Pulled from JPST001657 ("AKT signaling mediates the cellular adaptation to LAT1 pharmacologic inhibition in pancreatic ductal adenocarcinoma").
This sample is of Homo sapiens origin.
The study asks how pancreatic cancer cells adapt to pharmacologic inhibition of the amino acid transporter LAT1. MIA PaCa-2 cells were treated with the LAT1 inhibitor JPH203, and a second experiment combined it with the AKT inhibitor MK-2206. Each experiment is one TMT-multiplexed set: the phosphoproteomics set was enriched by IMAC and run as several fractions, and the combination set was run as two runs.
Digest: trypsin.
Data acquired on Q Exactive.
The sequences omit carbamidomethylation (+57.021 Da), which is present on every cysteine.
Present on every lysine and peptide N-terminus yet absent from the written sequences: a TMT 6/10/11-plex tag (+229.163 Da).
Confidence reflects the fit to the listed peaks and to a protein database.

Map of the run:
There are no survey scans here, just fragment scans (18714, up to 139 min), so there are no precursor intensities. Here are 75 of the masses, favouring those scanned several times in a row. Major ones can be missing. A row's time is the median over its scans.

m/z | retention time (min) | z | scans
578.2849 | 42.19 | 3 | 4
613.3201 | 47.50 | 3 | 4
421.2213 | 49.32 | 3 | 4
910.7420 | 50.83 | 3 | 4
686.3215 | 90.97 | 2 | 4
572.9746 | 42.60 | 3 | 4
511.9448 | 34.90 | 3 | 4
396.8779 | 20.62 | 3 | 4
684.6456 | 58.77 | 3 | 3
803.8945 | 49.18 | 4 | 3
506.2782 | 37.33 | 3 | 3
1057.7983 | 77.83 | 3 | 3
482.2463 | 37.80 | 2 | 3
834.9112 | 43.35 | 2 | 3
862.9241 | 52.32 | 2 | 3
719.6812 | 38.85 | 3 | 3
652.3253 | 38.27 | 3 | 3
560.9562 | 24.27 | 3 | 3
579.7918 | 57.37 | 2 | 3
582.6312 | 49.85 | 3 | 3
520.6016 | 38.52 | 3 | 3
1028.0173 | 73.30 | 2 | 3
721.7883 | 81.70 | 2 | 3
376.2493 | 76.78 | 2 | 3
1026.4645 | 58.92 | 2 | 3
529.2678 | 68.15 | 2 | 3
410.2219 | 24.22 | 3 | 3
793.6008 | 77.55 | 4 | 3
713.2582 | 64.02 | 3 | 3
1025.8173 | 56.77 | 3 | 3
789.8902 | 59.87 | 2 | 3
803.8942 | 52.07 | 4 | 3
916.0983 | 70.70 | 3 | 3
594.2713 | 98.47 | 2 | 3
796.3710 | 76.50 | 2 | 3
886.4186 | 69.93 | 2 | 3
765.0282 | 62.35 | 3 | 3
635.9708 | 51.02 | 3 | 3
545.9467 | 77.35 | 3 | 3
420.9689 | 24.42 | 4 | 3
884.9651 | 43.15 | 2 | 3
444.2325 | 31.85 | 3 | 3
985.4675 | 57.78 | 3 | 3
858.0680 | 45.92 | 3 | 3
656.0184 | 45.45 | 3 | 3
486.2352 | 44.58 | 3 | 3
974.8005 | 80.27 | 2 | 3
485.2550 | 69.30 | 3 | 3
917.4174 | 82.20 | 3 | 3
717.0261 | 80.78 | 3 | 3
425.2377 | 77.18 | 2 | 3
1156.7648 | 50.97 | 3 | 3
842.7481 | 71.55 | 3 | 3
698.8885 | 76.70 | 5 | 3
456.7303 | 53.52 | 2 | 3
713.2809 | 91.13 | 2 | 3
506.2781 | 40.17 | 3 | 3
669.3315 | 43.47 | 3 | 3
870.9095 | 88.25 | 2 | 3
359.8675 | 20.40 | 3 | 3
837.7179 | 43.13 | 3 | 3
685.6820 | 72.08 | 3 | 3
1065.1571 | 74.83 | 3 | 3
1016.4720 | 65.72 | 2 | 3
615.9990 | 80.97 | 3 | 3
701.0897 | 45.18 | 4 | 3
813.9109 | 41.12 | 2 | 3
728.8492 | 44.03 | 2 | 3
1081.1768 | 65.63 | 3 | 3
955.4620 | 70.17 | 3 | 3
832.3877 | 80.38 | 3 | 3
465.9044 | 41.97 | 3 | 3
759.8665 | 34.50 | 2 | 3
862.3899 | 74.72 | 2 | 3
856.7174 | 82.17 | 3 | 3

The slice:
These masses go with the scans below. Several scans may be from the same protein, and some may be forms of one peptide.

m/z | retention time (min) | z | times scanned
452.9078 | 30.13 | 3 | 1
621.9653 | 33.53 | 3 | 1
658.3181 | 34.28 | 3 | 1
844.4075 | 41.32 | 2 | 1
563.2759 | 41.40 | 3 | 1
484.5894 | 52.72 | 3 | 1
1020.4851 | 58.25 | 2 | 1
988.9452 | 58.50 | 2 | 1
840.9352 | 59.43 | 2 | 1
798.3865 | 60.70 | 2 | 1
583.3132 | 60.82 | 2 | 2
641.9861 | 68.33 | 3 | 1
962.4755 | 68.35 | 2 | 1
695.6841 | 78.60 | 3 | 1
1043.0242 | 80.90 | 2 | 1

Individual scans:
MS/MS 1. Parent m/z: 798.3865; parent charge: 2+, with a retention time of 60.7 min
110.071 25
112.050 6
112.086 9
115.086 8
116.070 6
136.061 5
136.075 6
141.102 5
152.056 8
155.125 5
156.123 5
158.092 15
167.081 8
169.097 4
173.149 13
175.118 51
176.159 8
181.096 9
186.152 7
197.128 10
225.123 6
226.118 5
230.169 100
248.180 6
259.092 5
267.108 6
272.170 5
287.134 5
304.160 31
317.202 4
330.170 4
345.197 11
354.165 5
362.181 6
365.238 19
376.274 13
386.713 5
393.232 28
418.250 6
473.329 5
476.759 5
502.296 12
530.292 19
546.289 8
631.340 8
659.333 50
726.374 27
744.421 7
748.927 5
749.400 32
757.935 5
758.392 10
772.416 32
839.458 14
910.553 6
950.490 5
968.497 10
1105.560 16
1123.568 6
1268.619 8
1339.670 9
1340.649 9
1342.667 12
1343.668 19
Proposed sequence: YHELPT(ph)LEER, almost certain, 99%
From: Nectin-2 (NECTIN2, Q92692)
Peak identities: immonium H = 110.07, immonium R-NH3 = 112.09, immonium Y = 136.08, y1-NH3 = 158.09, y1 = 175.12, whole tag = 230.17, int(EE) = 259.09, int(HE) = 267.11, y2-NH3 = 287.13, y2 = 304.16, a1 = 365.24, b1 = 393.23, b6-H3PO4 2+ = 476.76, a2 = 502.30, b2 = 530.29, y4 = 546.29, a3 = 631.34, b3 = 659.33, y6-H3PO4 = 726.37, a4 = 744.42, prec-H3PO4 2+ = 749.40, b4 = 772.42, y7-H3PO4 = 839.46, y8-H3PO4 = 968.50, y9-H3PO4 = 1105.56

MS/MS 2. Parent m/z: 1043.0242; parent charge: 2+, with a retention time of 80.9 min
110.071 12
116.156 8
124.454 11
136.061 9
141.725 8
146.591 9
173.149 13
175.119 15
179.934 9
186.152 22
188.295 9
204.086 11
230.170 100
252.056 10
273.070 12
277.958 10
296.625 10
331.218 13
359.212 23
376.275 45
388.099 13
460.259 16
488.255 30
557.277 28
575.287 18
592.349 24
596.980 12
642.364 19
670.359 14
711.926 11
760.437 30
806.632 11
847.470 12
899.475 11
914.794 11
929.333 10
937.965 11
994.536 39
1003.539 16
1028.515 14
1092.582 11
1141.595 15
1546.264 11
Proposed sequence: EES(ph)LVEELSPASEK, more likely than not, 70% / EESLVEELS(ph)PASEK, less likely, 30%
Too few site-determining ions to place the modification firmly.
From: Bcl-2-like protein 13 (BCL2L13, Q9BXK5)
Peak identities for the first candidate: whole tag = 230.17, a1 = 331.22, b1 = 359.21, y1 = 376.28, a2 = 460.26, b2 = 488.26, b3-H3PO4 = 557.28, y3 = 592.35, b4-H3PO4 = 670.36, y5 = 760.44, y6 = 847.47

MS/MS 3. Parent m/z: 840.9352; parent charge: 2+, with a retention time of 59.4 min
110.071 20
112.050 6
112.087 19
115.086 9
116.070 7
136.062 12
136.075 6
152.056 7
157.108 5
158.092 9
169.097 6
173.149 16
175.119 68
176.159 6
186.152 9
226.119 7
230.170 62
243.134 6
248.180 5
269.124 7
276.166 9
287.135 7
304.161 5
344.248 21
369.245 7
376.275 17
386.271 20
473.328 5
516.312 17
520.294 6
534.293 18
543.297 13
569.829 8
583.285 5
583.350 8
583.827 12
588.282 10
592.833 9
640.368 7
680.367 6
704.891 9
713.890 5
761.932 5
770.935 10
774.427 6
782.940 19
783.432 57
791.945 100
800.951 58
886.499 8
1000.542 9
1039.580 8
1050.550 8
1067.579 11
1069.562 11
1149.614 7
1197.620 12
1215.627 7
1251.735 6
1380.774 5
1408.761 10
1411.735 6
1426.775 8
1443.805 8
Proposed sequence: RQS(ph)NLQEVLER, almost certain, 99%
From: Centriole and centriolar satellite protein OFD1 (OFD1, O75665)
Peak identities: immonium R-NH3 = 112.09, y1-H2O = 157.11, y1-NH3 = 158.09, y1 = 175.12, whole tag = 230.17, y2-NH3 = 287.14, y2 = 304.16, b1 = 386.27, y4 = 516.31, b7-H3PO4 2+ = 534.29, b7 2+ = 583.29, b3-H3PO4 = 583.35, b8-H3PO4 2+ = 583.83, b9-H3PO4 2+ = 640.37, b10-H3PO4 2+ = 704.89, prec-H3PO4 2+ = 791.95, y7 = 886.50, y8 = 1000.54, b7-H3PO4 = 1067.58, y9-H3PO4 = 1069.56, y10-H3PO4 = 1197.62, b10-H3PO4 = 1408.76

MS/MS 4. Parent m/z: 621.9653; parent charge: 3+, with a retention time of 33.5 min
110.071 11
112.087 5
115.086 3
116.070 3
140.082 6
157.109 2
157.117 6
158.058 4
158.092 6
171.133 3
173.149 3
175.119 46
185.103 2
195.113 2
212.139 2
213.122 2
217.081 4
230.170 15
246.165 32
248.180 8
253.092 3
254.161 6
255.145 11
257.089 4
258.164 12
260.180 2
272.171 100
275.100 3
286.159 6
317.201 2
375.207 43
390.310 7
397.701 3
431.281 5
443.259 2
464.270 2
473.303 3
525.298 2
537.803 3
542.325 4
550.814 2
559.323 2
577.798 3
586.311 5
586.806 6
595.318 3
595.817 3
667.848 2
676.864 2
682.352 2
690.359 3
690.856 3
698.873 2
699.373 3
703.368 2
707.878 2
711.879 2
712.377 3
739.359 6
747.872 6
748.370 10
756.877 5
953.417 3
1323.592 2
Proposed sequence: SRS(ph)PNRFDAHDPR, almost certain, 99%
From: Msx2-interacting protein (SPEN, Q96T58)
Peak identities: immonium H = 110.07, immonium R-NH3 = 112.09, y1-H2O = 157.11, y1-NH3 = 158.09, y1 = 175.12, whole tag = 230.17, int(HD) = 253.09, y2-H2O = 254.16, y2-NH3 = 255.15, y2 = 272.17, b1 = 317.20, b2 = 473.30, b3-H3PO4 = 542.33, b8-H3PO4 2+ = 586.31, b10-H3PO4 2+ = 690.36, b10-H3PO4 2+ iso1 = 690.86, b11-H3PO4 2+ = 747.87, b11-H3PO4 2+ iso1 = 748.37, b9-NH3 = 1323.59

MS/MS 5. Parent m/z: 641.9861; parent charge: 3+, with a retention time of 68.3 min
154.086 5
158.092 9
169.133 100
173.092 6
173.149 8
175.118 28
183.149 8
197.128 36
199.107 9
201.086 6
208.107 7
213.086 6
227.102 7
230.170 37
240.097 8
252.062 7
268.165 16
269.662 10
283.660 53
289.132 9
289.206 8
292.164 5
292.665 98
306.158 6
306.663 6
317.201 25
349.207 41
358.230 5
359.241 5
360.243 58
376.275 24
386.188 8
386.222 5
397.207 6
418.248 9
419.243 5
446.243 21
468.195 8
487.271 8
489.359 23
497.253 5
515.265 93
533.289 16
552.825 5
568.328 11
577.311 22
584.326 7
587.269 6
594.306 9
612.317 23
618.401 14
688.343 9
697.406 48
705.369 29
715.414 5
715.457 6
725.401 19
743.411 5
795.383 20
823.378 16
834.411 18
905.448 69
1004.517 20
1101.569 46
Proposed sequence: SES(ph)PIPVAEQGTLMR, almost certain, 99%
From: Zinc finger BED domain-containing protein 6 (ZBED6, P86452)
Peak identities: y1-NH3 = 158.09, y1 = 175.12, whole tag = 230.17, int(PVA) = 268.17, y2-NH3 = 289.13, a1 = 289.21, y2 = 306.16, b1 = 317.20, int(PVAE) = 397.21, a2 = 418.25, y3 = 419.24, b2 = 446.24, b3-H3PO4 = 515.27, y5 = 577.31, b4-H3PO4 = 612.32, y6-NH3 = 688.34, y6 = 705.37, b5-H3PO4 = 725.40, a5 = 795.38, b5 = 823.38, y7 = 834.41, y8 = 905.45, y9 = 1004.52, y10 = 1101.57

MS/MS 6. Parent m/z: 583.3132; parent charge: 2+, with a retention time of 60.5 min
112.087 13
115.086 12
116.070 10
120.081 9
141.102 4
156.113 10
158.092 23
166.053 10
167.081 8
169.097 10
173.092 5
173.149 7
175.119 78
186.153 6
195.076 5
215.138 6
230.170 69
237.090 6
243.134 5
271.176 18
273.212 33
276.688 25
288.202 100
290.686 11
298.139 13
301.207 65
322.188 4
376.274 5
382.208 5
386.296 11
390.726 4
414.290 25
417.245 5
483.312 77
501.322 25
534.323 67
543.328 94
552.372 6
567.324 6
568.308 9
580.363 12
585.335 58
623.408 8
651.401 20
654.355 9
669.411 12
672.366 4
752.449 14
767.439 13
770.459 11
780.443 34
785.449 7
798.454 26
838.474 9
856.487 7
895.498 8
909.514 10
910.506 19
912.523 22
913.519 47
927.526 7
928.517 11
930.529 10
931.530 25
Proposed sequence: ALS(ph)PAELR, almost certain, 99%
From: Protein scribble homolog (SCRIB, Q14160)
Peak identities: immonium R-NH3 = 112.09, int(PA-CO) = 141.10, y1-NH3 = 158.09, int(PA) = 169.10, y1 = 175.12, int(EL-CO) = 215.14, whole tag = 230.17, int(EL) = 243.13, y2-NH3 = 271.18, a1 = 273.21, y2 = 288.20, int(PAE) = 298.14, b1 = 301.21, a2 = 386.30, b2 = 414.29, y3 = 417.25, b3-H3PO4 = 483.31, prec-H3PO4 2+ = 534.32, y5-H2O = 567.32, y5-NH3 = 568.31, b4-H3PO4 = 580.36, y5 = 585.34, b5-H3PO4 = 651.40, y6-H3PO4 = 654.36, y7-H3PO4 = 767.44, b6-H3PO4 = 780.44

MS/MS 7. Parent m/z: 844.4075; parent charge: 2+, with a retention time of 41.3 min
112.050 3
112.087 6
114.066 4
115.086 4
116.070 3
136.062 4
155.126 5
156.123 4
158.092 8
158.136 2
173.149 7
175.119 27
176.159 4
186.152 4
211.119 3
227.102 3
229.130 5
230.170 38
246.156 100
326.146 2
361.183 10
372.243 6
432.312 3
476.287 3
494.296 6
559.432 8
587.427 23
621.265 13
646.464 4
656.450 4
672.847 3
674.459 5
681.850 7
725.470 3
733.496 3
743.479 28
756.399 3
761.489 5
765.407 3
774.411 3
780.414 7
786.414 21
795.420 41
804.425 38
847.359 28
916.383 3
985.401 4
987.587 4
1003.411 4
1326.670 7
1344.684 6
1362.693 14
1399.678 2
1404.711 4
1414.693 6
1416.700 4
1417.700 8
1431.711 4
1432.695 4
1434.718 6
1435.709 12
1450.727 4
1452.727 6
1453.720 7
Proposed sequence: KSS(ph)PEMEDAR, almost certain, 99%
From: Msx2-interacting protein (SPEN, Q96T58)
Peak identities: immonium R-NH3 = 112.09, y1-NH3 = 158.09, y1 = 175.12, int(PE) = 227.10, y2-NH3 = 229.13, whole tag = 230.17, y2 = 246.16, y3 = 361.18, a1 = 559.43, b1 = 587.43, y5 = 621.27, a2 = 646.46, b2-H2O = 656.45, b8-H3PO4 2+ = 672.85, b2 = 674.46, b3-H3PO4 = 743.48, prec-H3PO4 2+ = 795.42, y7 = 847.36, y8-H3PO4 = 916.38, y9-H3PO4 = 1003.41, b8-H3PO4 = 1344.68

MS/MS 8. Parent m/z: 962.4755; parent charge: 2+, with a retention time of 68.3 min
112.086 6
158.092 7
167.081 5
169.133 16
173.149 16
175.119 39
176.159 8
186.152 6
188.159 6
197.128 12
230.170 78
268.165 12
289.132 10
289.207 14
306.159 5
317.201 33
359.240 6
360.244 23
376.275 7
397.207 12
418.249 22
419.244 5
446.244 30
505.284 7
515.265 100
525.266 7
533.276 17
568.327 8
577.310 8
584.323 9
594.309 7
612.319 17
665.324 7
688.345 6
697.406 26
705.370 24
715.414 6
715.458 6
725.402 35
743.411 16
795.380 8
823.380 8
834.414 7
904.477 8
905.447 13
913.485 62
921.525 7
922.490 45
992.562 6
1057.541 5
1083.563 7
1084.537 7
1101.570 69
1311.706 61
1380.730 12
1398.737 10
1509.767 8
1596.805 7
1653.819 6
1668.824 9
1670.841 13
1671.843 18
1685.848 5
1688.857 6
The same neutral mass as scan 5, in a different charge state and at about the same time. Shared peaks include scan 5's y1, y2, y3, y5, y6, y7, y8 and y10.
Proposed sequence: SES(ph)PIPVAEQGTLMR, almost certain, 99%
From: Zinc finger BED domain-containing protein 6 (ZBED6, P86452)
Peak identities: immonium R-NH3 = 112.09, y1-NH3 = 158.09, int(PV-CO) = 169.13, y1 = 175.12, int(PV) = 197.13, whole tag = 230.17, int(PVA) = 268.17, y2-NH3 = 289.13, a1 = 289.21, y2 = 306.16, b1 = 317.20, int(PVAE) = 397.21, a2 = 418.25, y3 = 419.24, b2 = 446.24, b3-H3PO4 = 515.27, int(PVAEQ) = 525.27, y5 = 577.31, b4-H3PO4 = 612.32, y6-NH3 = 688.35, y6 = 705.37, b5-H3PO4 = 725.40, a5 = 795.38, b5 = 823.38, y7 = 834.41, y8 = 905.45, prec-H3PO4 2+ = 913.49, b7-H3PO4 = 921.53, b8-H3PO4 = 992.56, y10-H2O = 1083.56, y10-NH3 = 1084.54, y10 = 1101.57, y12 = 1311.71, y13-H3PO4 = 1380.73, y14-H3PO4 = 1509.77

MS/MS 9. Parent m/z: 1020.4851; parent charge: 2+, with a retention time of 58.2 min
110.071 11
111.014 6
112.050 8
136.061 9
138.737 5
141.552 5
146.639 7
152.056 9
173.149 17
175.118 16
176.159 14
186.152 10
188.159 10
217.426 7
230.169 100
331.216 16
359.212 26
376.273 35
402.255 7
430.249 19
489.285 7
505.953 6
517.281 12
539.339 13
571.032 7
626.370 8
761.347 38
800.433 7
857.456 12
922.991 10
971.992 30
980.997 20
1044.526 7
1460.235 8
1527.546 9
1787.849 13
Proposed sequence: EASEDAS(ph)ALGSSSYK, almost certain, 99%
From: Probable RNA-binding protein 19 (RBM19, Q9Y4C8)
Peak identities: whole tag = 230.17, a1 = 331.22, b1 = 359.21, y1 = 376.27, a2 = 402.26, b2 = 430.25, a3 = 489.29, b3 = 517.28, y2 = 539.34, y3 = 626.37, b5 = 761.35, y5 = 800.43, y6 = 857.46

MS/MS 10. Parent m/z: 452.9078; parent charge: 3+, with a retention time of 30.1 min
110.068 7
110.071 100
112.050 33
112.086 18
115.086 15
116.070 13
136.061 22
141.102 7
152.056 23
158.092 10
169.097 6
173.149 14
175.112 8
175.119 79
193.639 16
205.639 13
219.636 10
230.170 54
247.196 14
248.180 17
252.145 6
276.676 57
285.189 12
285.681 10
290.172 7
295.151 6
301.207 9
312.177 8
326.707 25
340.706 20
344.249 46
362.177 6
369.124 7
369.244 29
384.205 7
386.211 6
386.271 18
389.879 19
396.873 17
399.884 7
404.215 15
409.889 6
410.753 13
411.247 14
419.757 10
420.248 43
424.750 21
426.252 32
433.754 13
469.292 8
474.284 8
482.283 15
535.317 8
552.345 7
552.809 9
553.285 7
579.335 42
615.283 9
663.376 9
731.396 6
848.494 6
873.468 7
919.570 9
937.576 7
Proposed sequence: RPS(ph)QPAVHR, almost certain, 99%
From: Elongator complex protein 6 (ELP6, Q0PNE2)
Peak identities: immonium H = 110.07, immonium R-NH3 = 112.09, int(PA-CO) = 141.10, y1-NH3 = 158.09, int(PA) = 169.10, y1 = 175.12, b1 2+ = 193.64, whole tag = 230.17, b3-H3PO4 2+ = 276.68, y5 2+ = 290.17, y2-NH3 = 295.15, y2 = 312.18, b4-H3PO4 2+ = 340.71, b1 = 386.27, y3 = 411.25, prec-H3PO4 3+ = 420.25, b6-H3PO4 2+ = 424.75, b7-H3PO4 2+ = 474.28, y4 = 482.28, b3-H3PO4 = 552.35, y5 = 579.34, b6-H3PO4 = 848.49, y8-H3PO4 = 873.47

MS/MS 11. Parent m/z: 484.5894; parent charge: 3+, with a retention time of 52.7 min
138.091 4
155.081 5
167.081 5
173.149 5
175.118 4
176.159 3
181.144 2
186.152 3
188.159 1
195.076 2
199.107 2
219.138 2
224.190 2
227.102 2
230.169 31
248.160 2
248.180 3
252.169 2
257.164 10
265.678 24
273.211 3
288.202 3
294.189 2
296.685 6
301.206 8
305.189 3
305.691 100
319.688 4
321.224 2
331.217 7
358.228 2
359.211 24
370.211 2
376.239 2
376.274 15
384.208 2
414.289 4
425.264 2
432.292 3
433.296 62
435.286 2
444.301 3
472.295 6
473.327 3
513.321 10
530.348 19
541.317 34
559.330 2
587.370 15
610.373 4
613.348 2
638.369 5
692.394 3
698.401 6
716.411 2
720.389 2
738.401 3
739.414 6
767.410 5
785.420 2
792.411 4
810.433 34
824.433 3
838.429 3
Proposed sequence: ELS(ph)PEGPGK, almost certain, 99%
From: Protein scribble homolog (SCRIB, Q14160)
Peak identities: int(GP) = 155.08, int(PE-CO) = 199.11, int(PE) = 227.10, whole tag = 230.17, y3-NH3 2+ = 257.16, y3 2+ = 265.68, y4 2+ = 294.19, a1 = 331.22, b1 = 359.21, y1 = 376.27, y2 = 433.30, a2 = 444.30, b2 = 472.30, y3-NH3 = 513.32, y3 = 530.35, b3-H3PO4 = 541.32, y4 = 587.37, b4-H3PO4 = 638.37, y5-H2O = 698.40, y5 = 716.41, b5-H3PO4 = 767.41, b6-H3PO4 = 824.43

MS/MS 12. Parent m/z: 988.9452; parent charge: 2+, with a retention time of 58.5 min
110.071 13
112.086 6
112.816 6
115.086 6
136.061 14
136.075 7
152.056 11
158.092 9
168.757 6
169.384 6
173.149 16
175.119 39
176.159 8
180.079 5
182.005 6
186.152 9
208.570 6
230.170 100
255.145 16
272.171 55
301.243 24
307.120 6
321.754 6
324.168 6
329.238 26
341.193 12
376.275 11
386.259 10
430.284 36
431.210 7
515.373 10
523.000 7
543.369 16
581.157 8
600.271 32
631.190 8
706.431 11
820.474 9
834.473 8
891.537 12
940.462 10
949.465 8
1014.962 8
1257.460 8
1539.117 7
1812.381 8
Proposed sequence: VTLYNTDQDGSDS(ph)PR, almost certain, 99%
From: Forkhead box protein J3 (FOXJ3, Q9UPW0)
Peak identities: immonium R-NH3 = 112.09, immonium Y = 136.08, y1-NH3 = 158.09, y1 = 175.12, whole tag = 230.17, y2-NH3 = 255.15, y2 = 272.17, a1 = 301.24, b1 = 329.24, y3-H3PO4 = 341.19, b2 = 430.28, a3 = 515.37, b3 = 543.37, y6-H3PO4 = 600.27, b4 = 706.43, b5 = 820.47

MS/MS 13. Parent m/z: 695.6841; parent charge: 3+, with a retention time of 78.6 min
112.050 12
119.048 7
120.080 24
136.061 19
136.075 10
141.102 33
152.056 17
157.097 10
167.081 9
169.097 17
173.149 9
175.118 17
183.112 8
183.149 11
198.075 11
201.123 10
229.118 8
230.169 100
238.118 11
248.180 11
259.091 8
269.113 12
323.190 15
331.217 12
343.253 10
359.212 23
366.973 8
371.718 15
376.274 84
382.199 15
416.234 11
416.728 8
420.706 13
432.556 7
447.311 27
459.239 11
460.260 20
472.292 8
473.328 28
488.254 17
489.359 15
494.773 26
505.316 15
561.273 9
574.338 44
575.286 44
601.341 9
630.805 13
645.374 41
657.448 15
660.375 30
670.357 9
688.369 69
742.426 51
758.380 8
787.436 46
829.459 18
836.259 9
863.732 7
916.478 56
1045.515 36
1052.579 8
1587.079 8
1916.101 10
Proposed sequence: EESLVEELSPAS(ph)EK, almost certain, 99%
From: Bcl-2-like protein 13 (BCL2L13, Q9BXK5)
Peak identities: int(PA-CO) = 141.10, int(PA) = 169.10, int(SL-H2O) = 183.11, int(SL) = 201.12, int(VE) = 229.12, whole tag = 230.17, int(EE) = 259.09, y4-H3PO4 2+ = 323.19, a1 = 331.22, b1 = 359.21, y5-H3PO4 2+ = 371.72, y1 = 376.27, y5 2+ = 420.71, a2 = 460.26, b2 = 488.25, y2 = 505.32, y3-H3PO4 = 574.34, b3 = 575.29, y4-H3PO4 = 645.37, a4 = 660.38, b4-H2O = 670.36, b4 = 688.37, y5-H3PO4 = 742.43, b5 = 787.44, y6-H3PO4 = 829.46, b6 = 916.48, b7 = 1045.52

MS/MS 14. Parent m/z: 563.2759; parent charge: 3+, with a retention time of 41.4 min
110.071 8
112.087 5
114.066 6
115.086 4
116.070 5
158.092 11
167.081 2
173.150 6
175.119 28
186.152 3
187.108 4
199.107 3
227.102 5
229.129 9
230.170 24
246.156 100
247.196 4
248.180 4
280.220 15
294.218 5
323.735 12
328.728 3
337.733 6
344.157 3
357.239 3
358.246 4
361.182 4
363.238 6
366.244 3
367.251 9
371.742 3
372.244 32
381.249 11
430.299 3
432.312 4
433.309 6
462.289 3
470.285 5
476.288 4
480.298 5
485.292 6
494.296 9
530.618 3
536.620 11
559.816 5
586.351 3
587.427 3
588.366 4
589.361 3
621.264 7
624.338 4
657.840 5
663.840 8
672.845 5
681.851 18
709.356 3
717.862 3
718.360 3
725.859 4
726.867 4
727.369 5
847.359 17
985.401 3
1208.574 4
The same neutral mass as scan 7, at another charge and at about the same time. Recurring here: that scan's b1, y1, y2, y3, y5 and y7.
Proposed sequence: KSS(ph)PEMEDAR, highly likely, 90% / KS(ph)SPEMEDAR, less likely, 10%
Too few site-determining ions to place the modification firmly.
From: Msx2-interacting protein (SPEN, Q96T58)
Peak identities for the first candidate: immonium R-NH3 = 112.09, y1-NH3 = 158.09, y1 = 175.12, int(PE-CO) = 199.11, int(PE) = 227.10, y2-NH3 = 229.13, whole tag = 230.17, y2 = 246.16, b1 2+ = 294.22, b2-H2O 2+ = 328.73, b2 2+ = 337.73, y3-NH3 = 344.16, y3 = 361.18, b3-H3PO4 2+ = 372.24, b5-H3PO4 2+ = 485.29, prec-H3PO4 3+ = 530.62, b1 = 587.43, y5 = 621.26, b8-H3PO4 2+ = 672.85, y7 = 847.36

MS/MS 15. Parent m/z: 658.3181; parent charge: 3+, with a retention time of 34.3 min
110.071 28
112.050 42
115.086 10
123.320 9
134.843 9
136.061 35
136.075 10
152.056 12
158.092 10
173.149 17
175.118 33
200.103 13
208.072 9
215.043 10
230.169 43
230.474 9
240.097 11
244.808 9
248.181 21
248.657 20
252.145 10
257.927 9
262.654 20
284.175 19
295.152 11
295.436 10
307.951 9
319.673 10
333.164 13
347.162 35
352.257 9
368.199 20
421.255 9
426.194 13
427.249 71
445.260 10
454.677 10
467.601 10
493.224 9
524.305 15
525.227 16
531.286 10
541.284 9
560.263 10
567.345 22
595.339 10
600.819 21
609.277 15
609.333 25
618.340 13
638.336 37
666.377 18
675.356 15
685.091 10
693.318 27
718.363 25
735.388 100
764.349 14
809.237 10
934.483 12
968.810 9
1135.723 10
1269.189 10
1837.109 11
Proposed sequence: GAS(ph)PAASSTAQPPTQHR, almost certain, 99%
From: Interferon regulatory factor 2-binding protein 1 (IRF2BP1, Q8IU81)
Peak identities: immonium H = 110.07, y1-NH3 = 158.09, y1 = 175.12, int(AQ) = 200.10, whole tag = 230.17, y2-NH3 = 295.15, y5 2+ = 319.67, y6 2+ = 368.20, b3-H3PO4 = 427.25, b4-H3PO4 = 524.31, b3 = 525.23, y4 = 541.28, b5-H3PO4 = 595.34, y5 = 638.34, b6-H3PO4 = 666.38, b5 = 693.32, y6-NH3 = 718.36, y6 = 735.39, b6 = 764.35, y8 = 934.48

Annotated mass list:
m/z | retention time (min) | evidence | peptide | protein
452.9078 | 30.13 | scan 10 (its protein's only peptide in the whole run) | RPS(ph)QPAVHR | ELP6 (rests on one peptide)
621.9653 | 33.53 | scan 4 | SRS(ph)PNRFDAHDPR | SPEN
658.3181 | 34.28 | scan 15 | GAS(ph)PAASSTAQPPTQHR | IRF2BP1
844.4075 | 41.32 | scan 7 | KSS(ph)PEMEDAR | SPEN
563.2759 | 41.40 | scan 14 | KSS(ph)PEMEDAR (site uncertain) | SPEN
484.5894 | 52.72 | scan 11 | ELS(ph)PEGPGK | SCRIB
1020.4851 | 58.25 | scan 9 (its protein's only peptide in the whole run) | EASEDAS(ph)ALGSSSYK | RBM19 (rests on one peptide)
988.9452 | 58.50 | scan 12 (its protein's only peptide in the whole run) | VTLYNTDQDGSDS(ph)PR | FOXJ3 (rests on one peptide)
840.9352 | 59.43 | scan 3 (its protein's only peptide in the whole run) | RQS(ph)NLQEVLER | OFD1 (rests on one peptide)
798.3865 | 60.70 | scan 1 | YHELPT(ph)LEER | NECTIN2
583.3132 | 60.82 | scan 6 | ALS(ph)PAELR | SCRIB
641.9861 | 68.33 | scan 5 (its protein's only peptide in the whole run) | SES(ph)PIPVAEQGTLMR | ZBED6 (rests on one peptide)
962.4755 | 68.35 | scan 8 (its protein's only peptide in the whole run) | SES(ph)PIPVAEQGTLMR | ZBED6 (rests on one peptide)
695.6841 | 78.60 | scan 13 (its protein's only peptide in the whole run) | EESLVEELSPAS(ph)EK | BCL2L13 (rests on one peptide)
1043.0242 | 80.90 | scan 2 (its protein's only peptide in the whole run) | EES(ph)LVEELSPASEK (site uncertain) | BCL2L13 (rests on one peptide)

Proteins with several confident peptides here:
- Scans 4, 7 and 14: 2 peptides of Msx2-interacting protein (SPEN, Q96T58). These scans cover residues 188-200 and 1004-1013 of its 3664 residues.
- Scans 6 and 11: 2 peptides of Protein scribble homolog (SCRIB, Q14160). These scans cover residues 1230-1238 and 1484-1491 of its 1655 residues.